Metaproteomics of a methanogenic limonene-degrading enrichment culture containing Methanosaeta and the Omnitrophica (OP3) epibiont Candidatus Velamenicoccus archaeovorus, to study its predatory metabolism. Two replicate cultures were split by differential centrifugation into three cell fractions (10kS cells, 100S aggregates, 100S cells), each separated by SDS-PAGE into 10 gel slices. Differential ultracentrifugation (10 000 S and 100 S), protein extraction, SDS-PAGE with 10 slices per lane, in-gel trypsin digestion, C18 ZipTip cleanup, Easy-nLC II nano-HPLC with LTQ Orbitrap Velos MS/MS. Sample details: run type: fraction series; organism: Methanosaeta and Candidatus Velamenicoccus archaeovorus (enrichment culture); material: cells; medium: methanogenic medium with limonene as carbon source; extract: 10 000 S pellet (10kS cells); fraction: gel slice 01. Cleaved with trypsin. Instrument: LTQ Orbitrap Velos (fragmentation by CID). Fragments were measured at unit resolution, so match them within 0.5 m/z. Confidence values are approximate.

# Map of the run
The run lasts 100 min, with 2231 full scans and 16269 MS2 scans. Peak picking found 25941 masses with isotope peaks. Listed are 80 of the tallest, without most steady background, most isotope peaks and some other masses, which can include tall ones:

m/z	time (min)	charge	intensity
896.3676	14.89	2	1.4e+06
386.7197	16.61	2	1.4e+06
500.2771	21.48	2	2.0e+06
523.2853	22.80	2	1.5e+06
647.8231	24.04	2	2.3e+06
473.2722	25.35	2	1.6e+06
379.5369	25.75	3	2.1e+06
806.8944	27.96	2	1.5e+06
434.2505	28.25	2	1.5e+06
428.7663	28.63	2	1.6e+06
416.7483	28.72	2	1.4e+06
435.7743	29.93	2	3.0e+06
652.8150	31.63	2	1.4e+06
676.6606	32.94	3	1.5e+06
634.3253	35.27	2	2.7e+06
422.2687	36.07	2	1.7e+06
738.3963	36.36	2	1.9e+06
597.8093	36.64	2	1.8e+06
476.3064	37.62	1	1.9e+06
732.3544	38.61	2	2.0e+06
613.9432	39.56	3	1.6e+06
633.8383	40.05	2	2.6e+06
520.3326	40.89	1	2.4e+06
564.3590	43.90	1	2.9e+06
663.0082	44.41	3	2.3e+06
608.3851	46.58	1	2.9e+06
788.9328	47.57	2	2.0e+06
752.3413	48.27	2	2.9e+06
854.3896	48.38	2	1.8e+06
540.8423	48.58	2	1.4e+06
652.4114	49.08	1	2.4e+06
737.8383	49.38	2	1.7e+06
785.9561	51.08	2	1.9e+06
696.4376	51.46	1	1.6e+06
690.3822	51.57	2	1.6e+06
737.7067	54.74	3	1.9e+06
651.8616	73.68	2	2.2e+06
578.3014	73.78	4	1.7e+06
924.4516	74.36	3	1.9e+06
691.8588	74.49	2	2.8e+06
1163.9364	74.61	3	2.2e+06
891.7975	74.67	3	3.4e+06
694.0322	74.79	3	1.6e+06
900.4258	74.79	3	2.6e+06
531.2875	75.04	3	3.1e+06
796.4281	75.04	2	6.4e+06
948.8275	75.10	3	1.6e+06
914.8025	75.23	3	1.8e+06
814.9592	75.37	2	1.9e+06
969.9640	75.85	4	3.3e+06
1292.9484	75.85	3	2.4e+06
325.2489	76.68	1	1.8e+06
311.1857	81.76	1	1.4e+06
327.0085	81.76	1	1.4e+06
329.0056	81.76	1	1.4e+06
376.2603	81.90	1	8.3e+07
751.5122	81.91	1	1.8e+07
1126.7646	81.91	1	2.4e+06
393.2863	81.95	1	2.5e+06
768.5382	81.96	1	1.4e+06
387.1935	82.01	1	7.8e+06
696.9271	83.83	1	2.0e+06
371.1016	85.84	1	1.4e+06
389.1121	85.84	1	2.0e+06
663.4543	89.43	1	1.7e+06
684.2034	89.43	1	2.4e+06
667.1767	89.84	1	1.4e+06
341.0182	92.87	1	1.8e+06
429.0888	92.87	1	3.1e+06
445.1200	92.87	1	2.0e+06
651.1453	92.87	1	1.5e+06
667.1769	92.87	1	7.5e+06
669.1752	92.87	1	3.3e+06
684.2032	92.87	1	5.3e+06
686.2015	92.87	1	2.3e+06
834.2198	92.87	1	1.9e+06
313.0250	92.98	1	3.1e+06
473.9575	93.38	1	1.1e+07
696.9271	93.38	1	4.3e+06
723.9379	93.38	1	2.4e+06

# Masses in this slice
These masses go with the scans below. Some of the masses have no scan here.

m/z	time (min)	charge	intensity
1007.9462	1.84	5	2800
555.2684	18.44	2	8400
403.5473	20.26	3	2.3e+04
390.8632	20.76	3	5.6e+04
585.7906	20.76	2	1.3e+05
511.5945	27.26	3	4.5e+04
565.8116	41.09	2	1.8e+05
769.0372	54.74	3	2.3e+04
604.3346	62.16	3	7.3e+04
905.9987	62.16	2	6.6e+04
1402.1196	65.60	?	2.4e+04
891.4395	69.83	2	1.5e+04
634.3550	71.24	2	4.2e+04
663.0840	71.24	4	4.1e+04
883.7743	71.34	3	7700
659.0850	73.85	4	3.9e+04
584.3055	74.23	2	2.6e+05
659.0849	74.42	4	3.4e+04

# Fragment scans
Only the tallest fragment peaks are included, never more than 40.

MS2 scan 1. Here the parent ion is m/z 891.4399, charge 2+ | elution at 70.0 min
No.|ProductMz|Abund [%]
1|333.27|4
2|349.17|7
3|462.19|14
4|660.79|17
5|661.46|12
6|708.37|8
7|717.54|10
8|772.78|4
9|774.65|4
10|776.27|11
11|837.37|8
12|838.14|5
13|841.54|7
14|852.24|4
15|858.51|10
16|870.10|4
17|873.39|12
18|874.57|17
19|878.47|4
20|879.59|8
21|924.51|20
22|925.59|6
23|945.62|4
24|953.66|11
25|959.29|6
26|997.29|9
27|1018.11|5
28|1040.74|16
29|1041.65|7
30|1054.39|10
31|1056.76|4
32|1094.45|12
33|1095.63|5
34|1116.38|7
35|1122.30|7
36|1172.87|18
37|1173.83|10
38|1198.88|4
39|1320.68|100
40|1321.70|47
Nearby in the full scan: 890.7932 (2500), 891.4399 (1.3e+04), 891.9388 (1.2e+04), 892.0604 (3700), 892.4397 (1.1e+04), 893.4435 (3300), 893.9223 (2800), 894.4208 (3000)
Rank 1: SFNLPEGLSEFEVASR [99%]
Identified fragments: y3 (333.27) | y6 (708.37) | y7 (837.37) | y8 (924.51) | y10 (1094.45) | y12 (1320.68) | y12(2+) (660.79) | y13(2+) (717.54) | y14(2+) (774.65) | b3 (349.17) | b4 (462.19) | b8 (858.51) | b9 (945.62) | b8-NH3 (841.54) | y8 isotope (925.59) | y10 isotope (1095.63) | y12 isotope (1321.70)

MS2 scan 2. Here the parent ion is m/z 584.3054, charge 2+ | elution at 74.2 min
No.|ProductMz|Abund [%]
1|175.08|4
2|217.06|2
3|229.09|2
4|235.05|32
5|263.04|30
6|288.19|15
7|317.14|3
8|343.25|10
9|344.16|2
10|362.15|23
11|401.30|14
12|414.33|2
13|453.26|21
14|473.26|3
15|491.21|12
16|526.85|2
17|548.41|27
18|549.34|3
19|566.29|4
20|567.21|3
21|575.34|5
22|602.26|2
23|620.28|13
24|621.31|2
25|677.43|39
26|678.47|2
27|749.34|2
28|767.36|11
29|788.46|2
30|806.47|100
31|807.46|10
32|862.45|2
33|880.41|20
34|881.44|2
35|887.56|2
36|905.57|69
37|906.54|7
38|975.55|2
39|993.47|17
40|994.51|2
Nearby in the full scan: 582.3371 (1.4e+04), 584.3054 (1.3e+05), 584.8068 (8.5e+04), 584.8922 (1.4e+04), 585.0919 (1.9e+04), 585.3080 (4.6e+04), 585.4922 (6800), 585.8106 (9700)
Rank 1: DFVEEFILR [99%]
Identified fragments: y1 (175.08) | y2 (288.19) | y3 (401.30) | y4 (548.41) | y5 (677.43) | y6 (806.47) | y7 (905.57) | y7(2+) (453.26) | b2 (263.04) | b3 (362.15) | b4 (491.21) | b5 (620.28) | b6 (767.36) | b7 (880.41) | b8 (993.47) | y6-H2O (788.46) | y7-H2O (887.56) | b4-H2O (473.26) | b5-H2O (602.26) | b6-H2O (749.34) | b7-H2O (862.45) | b8-H2O (975.55) | a2 (235.05) | precursor-H2O(2+) (575.34) | y4 isotope (549.34) | b5 isotope (621.31) | y5 isotope (678.47) | y6 isotope (807.46) | b7 isotope (881.44) | y7 isotope (906.54) | b8 isotope (994.51)

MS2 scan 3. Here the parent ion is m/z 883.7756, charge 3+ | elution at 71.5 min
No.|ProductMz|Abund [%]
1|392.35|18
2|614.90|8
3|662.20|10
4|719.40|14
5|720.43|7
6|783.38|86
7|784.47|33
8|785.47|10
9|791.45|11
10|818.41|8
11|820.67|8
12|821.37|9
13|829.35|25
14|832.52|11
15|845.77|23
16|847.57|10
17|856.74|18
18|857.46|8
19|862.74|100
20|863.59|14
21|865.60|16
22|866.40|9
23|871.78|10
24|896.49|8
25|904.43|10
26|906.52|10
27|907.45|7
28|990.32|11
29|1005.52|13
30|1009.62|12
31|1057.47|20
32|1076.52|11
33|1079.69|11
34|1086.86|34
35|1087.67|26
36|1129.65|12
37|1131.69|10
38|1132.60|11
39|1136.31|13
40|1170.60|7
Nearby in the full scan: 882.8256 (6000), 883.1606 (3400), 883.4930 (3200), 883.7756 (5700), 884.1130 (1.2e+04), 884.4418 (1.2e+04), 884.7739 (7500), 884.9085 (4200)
Rank 1: DM[Oxidation]SKPFIAVATSFNDIIPGHIGM[Oxidation]R [90%]
Identified fragments: y7 (783.38) | y7(2+) (392.35) | y8 (896.49) | y9 (1009.62) | y20(2+) (1086.86) | y23(3+) (845.77) | b8 (906.52) | b9 (1005.52) | b10 (1076.52) | b15(2+) (821.37) | b20(2+) (1079.69) | b21(2+) (1136.31) | b7-NH3 (818.41) | y7 isotope (784.47) | b8 isotope (907.45)

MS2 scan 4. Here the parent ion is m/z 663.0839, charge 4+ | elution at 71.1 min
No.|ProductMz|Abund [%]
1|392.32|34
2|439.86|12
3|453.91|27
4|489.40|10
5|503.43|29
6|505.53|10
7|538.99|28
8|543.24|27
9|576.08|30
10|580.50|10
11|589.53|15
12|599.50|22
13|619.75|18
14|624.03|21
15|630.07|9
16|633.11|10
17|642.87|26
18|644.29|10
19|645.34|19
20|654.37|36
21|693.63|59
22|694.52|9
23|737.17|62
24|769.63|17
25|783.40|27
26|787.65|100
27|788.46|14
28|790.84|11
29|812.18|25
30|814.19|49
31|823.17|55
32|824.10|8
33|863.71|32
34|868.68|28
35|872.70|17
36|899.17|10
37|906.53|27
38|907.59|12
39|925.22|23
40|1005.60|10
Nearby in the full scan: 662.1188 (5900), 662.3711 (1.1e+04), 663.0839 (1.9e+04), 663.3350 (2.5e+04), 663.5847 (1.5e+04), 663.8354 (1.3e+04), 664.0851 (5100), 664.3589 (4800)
The same neutral mass as scan 3, in a different charge state and at about the same time. The peaks in common include scan 3's b8, b9, y7 and y7(2+).
Rank 1: DM[Oxidation]SKPFIAVATSFNDIIPGHIGM[Oxidation]R [90%]
Identified fragments: y7 (783.40) | y7(2+) (392.32) | y9(2+) (505.53) | y12(2+) (693.63) | y13(2+) (737.17) | y14(2+) (787.65) | y15(2+) (823.17) | y16(2+) (872.70) | b8 (906.53) | b8(2+) (453.91) | b9 (1005.60) | b9(2+) (503.43) | b10(2+) (538.99) | b11(2+) (589.53) | b12(2+) (633.11) | b12-H2O(2+) (624.03) | b8 isotope (907.59)

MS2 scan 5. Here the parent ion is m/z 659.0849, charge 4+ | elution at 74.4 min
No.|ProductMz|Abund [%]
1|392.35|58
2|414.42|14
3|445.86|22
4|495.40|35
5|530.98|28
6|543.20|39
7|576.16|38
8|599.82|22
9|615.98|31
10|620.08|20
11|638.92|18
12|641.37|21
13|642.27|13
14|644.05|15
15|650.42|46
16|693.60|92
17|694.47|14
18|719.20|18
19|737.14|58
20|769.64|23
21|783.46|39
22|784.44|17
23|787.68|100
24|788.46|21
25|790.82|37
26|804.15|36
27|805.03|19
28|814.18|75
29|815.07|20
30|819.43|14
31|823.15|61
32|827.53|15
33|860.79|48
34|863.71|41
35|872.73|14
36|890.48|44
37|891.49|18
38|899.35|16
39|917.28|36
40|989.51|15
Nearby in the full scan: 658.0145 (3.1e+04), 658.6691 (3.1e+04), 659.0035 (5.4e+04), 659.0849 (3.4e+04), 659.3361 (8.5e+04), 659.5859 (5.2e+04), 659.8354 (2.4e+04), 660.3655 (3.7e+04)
Against scan 3, the neutral mass is about 15.99 Da lighter. Recurring here: scan 3's y7 and y7(2+). Shifted by that mass: that scan's b8 to 890.48, b9 to 989.51.
Rank 1: DMSKPFIAVATSFNDIIPGHIGM[Oxidation]R [90%]
Identified fragments: y7 (783.46) | y7(2+) (392.35) | y11(2+) (620.08) | y12(2+) (693.60) | y13(2+) (737.14) | y14(2+) (787.68) | y15(2+) (823.15) | y16(2+) (872.73) | b7 (819.43) | b8 (890.48) | b8(2+) (445.86) | b9 (989.51) | b9(2+) (495.40) | b10(2+) (530.98) | y7 isotope (784.44) | b8 isotope (891.49)

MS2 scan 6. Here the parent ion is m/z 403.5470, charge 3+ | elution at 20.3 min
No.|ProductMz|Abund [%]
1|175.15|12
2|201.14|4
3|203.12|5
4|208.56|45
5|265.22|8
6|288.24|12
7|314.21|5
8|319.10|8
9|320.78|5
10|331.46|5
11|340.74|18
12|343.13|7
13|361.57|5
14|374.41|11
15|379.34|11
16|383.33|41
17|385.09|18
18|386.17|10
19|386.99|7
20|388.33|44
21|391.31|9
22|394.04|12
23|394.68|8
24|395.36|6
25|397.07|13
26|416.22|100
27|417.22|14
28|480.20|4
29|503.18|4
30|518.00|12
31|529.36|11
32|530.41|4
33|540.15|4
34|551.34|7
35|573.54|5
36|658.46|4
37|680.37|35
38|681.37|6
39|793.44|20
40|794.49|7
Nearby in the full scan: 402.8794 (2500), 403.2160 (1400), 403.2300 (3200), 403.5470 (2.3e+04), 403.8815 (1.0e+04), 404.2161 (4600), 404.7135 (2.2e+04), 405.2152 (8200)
Rank 1: AIHGTAELPGDK [99%]
Identified fragments: y3 (319.10) | y4 (416.22) | y4(2+) (208.56) | y5 (529.36) | y5(2+) (265.22) | y6 (658.46) | b4 (379.34) | b5 (480.20) | b6 (551.34) | b7 (680.37) | b7(2+) (340.74) | b8 (793.44) | b8(2+) (397.07) | y6-H2O(2+) (320.78) | b8-H2O(2+) (388.33) | y4 isotope (417.22) | y5 isotope (530.41) | b7 isotope (681.37) | b8 isotope (794.49)

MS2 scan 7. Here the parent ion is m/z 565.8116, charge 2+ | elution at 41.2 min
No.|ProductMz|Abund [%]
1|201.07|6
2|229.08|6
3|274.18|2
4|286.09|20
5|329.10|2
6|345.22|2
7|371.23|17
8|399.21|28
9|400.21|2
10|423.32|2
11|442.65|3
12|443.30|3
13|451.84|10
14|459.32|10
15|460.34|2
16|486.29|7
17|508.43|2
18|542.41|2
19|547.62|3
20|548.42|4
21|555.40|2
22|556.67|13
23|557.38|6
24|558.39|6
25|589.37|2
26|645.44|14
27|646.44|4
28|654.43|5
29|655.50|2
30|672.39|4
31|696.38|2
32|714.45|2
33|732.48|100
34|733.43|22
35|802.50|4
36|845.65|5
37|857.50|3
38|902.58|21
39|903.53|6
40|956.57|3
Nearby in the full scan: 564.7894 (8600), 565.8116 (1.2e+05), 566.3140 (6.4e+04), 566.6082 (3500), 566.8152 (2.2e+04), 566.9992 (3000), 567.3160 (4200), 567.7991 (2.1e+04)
Rank 1: DLGISSVNAVR [99%]
Identified fragments: y2 (274.18) | y3 (345.22) | y4 (459.32) | y5 (558.39) | y6 (645.44) | y7 (732.48) | y8 (845.65) | y8(2+) (423.32) | y9 (902.58) | y9(2+) (451.84) | b2 (229.08) | b3 (286.09) | b4 (399.21) | b5 (486.29) | b7 (672.39) | b9 (857.50) | b10 (956.57) | y7-H2O (714.45) | b6-H2O (555.40) | b7-H2O (654.43) | a2 (201.07) | a4 (371.23) | precursor-H2O(2+) (556.67) | b4 isotope (400.21) | y4 isotope (460.34) | y6 isotope (646.44) | b7-H2O isotope (655.50) | y7 isotope (733.43) | y9 isotope (903.53)

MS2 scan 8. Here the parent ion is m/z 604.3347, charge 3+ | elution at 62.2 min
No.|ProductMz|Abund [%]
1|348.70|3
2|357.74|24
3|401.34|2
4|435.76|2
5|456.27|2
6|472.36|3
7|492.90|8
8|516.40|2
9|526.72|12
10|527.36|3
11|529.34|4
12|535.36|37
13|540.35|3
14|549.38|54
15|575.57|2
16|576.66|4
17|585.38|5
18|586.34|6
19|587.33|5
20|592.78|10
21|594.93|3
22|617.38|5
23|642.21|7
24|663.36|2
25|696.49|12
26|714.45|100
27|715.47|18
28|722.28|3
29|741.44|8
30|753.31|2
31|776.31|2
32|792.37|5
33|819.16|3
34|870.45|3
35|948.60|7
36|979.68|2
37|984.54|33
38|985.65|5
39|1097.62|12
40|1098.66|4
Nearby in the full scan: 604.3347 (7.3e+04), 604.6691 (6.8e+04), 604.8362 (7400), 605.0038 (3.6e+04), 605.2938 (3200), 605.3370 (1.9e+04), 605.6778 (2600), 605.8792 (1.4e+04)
Rank 1: IGETQIVENIPTDIIR [99%]
Identified fragments: y4 (516.40) | y5 (617.38) | y6 (714.45) | y6(2+) (357.74) | y9(2+) (535.36) | y10(2+) (585.38) | b5 (529.34) | b7 (741.44) | b8 (870.45) | b9 (984.54) | b9(2+) (492.90) | b10 (1097.62) | b10(2+) (549.38) | b15(2+) (819.16) | y6-H2O (696.49) | y9-H2O(2+) (526.72) | b10-H2O(2+) (540.35) | y6 isotope (715.47) | b9 isotope (985.65) | b10 isotope (1098.66)

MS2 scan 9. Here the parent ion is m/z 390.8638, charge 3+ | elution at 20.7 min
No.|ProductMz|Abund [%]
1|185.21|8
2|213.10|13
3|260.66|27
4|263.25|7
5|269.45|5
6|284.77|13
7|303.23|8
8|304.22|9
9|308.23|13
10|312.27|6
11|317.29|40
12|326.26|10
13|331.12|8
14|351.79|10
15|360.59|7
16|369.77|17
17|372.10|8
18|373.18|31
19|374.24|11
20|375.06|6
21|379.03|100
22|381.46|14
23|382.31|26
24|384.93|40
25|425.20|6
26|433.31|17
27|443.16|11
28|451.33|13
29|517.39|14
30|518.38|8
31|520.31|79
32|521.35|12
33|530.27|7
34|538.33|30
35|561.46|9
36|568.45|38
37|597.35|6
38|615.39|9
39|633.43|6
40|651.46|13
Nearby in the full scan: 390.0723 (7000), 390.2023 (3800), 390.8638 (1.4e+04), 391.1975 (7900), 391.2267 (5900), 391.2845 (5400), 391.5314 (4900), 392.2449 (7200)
Rank 1: HLEASLSEER [99%]
Identified fragments: y2 (304.22) | y3 (433.31) | y4 (520.31) | y5(2+) (317.29) | y9(2+) (517.39) | b4 (451.33) | b5 (538.33) | b6 (651.46) | b6(2+) (326.26) | b7(2+) (369.77) | y5-H2O (615.39) | y6-H2O(2+) (351.79) | y4(2+) or b5-H2O(2+) (260.66) | precursor-H2O(3+) (384.93) | y4 isotope (521.35)

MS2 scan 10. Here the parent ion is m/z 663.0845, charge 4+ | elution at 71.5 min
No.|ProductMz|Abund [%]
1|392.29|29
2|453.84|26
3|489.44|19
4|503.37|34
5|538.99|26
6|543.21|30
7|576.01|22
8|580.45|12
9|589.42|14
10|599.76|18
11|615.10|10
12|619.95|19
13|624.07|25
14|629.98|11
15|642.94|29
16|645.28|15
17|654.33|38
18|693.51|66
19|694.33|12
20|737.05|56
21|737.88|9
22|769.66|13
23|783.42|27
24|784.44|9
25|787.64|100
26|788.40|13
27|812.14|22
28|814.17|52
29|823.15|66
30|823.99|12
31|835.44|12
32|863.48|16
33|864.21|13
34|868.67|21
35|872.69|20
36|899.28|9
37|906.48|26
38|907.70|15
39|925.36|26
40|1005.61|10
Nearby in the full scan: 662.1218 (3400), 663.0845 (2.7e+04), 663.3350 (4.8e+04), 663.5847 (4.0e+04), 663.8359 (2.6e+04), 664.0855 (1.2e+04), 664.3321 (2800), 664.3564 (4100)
Same precursor as scan 4 and at about the same time. Shared peaks include that scan's b11(2+), y7, y7(2+), y12(2+), y13(2+), y14(2+), y15(2+) and y16(2+).
Rank 1: DM[Oxidation]SKPFIAVATSFNDIIPGHIGM[Oxidation]R [90%]
Identified fragments: y7 (783.42) | y7(2+) (392.29) | y11(2+) (619.95) | y12(2+) (693.51) | y13(2+) (737.05) | y14(2+) (787.64) | y15(2+) (823.15) | y16(2+) (872.69) | b7 (835.44) | b8 (906.48) | b8(2+) (453.84) | b9 (1005.61) | b9(2+) (503.37) | b10(2+) (538.99) | b11(2+) (589.42) | b16-H2O(2+) (868.67) | y7 isotope (784.44)

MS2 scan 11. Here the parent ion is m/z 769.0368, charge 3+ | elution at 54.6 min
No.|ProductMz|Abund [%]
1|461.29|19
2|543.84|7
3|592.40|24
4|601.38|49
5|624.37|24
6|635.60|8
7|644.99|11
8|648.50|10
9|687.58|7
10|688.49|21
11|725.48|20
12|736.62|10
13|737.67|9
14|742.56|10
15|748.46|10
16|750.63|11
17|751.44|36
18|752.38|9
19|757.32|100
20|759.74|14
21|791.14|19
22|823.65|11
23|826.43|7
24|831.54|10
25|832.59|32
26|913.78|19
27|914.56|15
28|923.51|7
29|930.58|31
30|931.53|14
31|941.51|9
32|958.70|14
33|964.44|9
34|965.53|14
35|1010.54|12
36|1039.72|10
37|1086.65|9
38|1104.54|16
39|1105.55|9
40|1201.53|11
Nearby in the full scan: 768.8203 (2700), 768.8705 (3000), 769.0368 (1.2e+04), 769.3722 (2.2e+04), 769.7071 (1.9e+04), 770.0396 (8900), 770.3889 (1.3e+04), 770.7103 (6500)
Rank 1: none found

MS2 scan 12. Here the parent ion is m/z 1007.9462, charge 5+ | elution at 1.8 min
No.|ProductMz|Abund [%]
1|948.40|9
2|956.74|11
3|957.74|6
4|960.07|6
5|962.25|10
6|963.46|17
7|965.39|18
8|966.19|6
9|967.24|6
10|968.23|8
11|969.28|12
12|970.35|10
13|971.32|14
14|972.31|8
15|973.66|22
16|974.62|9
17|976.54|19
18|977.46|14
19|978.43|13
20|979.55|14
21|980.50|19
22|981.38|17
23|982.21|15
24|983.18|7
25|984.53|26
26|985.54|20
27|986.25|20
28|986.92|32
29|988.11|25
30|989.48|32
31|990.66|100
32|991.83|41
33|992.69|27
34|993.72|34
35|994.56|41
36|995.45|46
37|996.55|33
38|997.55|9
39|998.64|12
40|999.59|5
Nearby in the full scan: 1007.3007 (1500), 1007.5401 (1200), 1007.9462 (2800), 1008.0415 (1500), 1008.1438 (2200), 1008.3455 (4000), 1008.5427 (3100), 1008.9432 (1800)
Rank 1: none found

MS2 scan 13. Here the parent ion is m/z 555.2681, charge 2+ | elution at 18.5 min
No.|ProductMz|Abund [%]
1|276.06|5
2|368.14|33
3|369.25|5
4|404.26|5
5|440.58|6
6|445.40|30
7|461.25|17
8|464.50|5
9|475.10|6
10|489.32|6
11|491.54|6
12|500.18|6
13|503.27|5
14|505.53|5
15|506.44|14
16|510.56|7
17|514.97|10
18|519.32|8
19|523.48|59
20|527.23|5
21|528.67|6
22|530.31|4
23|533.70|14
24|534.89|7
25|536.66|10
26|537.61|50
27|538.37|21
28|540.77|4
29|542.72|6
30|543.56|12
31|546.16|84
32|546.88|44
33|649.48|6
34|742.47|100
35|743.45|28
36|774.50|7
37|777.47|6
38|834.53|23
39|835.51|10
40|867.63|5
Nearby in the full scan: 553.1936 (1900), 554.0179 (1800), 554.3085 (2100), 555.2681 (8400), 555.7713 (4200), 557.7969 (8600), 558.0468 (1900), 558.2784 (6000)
Rank 1: YGM[Oxidation]PVAAAEGK [99%]
Identified fragments: y4 (404.26) | y5 (475.10) | y8 (742.47) | y9(2+) (445.40) | b3 (368.14) | b8 (777.47) | b3 isotope (369.25) | y8 isotope (743.45)

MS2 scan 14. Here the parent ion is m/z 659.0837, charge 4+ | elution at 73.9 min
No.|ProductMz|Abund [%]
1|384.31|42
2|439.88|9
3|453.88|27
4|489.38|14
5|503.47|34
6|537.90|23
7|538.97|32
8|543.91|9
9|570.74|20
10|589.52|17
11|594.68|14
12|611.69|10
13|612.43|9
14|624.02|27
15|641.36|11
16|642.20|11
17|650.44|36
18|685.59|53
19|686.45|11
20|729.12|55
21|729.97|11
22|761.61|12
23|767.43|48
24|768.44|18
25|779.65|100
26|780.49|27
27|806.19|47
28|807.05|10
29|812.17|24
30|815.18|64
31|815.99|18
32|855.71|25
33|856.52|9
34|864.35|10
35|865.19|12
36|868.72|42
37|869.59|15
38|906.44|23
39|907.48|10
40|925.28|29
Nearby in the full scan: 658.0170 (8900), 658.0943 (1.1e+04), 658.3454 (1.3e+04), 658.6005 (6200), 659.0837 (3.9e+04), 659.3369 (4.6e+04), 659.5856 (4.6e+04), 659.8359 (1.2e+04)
Compared with scan 3, the neutral mass is about 16.00 Da lighter. Recurring here: that scan's b8. Shifted by that mass, divided by the ion's charge: scan 3's y7 to 767.43, y7(2+) to 384.31.
Rank 1: DM[Oxidation]SKPFIAVATSFNDIIPGHIGMR [90%]
Identified fragments: y7 (767.43) | y7(2+) (384.31) | y12(2+) (685.59) | y13(2+) (729.12) | y14(2+) (779.65) | y15(2+) (815.18) | y15(3+) (543.91) | y16(2+) (864.35) | b8 (906.44) | b8(2+) (453.88) | b9(2+) (503.47) | b10(2+) (538.97) | b11(2+) (589.52) | b12-H2O(2+) (624.02) | y7 isotope (768.44) | b8 isotope (907.48)

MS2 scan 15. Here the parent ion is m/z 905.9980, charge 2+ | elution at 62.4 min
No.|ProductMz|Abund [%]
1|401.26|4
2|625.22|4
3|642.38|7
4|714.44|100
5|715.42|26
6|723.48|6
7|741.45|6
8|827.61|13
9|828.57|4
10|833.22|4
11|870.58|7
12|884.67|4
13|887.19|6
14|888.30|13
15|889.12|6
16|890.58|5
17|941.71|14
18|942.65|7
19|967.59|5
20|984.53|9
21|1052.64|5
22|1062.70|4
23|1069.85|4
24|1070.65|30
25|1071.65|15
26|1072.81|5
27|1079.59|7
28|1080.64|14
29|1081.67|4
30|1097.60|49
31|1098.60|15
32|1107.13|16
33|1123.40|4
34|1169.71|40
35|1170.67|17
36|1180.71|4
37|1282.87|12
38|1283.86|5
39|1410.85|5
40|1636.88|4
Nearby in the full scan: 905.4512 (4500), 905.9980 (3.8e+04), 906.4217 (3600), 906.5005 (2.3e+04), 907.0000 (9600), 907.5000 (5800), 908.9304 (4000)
The same neutral mass as scan 8, in a different charge state and at about the same time. Shared peaks include scan 8's b7, b8, b9, b10 and y6.
Rank 1: IGETQIVENIPTDIIR [99%]
Identified fragments: y6 (714.44) | y7 (827.61) | y8 (941.71) | y9 (1070.65) | y10 (1169.71) | y11 (1282.87) | b6 (642.38) | b7 (741.45) | b8 (870.58) | b9 (984.53) | b10 (1097.60) | b15 (1636.88) | y9-H2O (1052.64) | b7-H2O (723.48) | b9-NH3 (967.59) | b10-H2O (1079.59) | b10-NH3 (1080.64) | y6 isotope (715.42) | y7 isotope (828.57) | y8 isotope (942.65) | y9 isotope (1071.65) | b10-NH3 isotope (1081.67) | b10 isotope (1098.60) | y10 isotope (1170.67) | y11 isotope (1283.86)

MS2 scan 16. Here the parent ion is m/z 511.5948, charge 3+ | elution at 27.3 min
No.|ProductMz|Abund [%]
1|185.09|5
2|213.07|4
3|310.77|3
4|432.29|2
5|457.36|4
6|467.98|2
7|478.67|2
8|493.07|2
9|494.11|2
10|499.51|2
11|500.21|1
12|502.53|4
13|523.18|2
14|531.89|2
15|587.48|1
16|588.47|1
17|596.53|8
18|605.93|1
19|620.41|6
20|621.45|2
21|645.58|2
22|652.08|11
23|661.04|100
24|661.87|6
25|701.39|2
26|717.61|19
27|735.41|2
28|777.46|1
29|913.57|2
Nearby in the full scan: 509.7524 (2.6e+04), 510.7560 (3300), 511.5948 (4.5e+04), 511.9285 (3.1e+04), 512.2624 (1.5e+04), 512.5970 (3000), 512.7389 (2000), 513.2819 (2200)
Rank 1: VLEEQAKDPSNFR [99%]
Identified fragments: y5 (620.41) | y5(2+) (310.77) | y6 (735.41) | y8(2+) (467.98) | y9(2+) (531.89) | y10(2+) (596.53) | y11(2+) (661.04) | y12(2+) (717.61) | b2 (213.07) | b8 (913.57) | b8(2+) (457.36) | y11-H2O(2+) (652.08) | y5 isotope (621.45)

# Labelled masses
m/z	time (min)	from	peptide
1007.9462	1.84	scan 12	unassigned
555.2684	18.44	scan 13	YGM[Oxidation]PVAAAEGK
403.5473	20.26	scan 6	AIHGTAELPGDK
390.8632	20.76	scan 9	HLEASLSEER
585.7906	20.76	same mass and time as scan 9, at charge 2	HLEASLSEER
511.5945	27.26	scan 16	VLEEQAKDPSNFR
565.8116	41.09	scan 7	DLGISSVNAVR
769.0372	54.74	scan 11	unassigned
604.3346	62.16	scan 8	IGETQIVENIPTDIIR
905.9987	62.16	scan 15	IGETQIVENIPTDIIR
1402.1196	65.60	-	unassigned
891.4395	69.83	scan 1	SFNLPEGLSEFEVASR
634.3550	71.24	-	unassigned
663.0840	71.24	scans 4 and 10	DM[Oxidation]SKPFIAVATSFNDIIPGHIGM[Oxidation]R
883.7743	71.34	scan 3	DM[Oxidation]SKPFIAVATSFNDIIPGHIGM[Oxidation]R
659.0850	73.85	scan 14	DM[Oxidation]SKPFIAVATSFNDIIPGHIGMR
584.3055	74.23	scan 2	DFVEEFILR
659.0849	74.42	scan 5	DMSKPFIAVATSFNDIIPGHIGM[Oxidation]R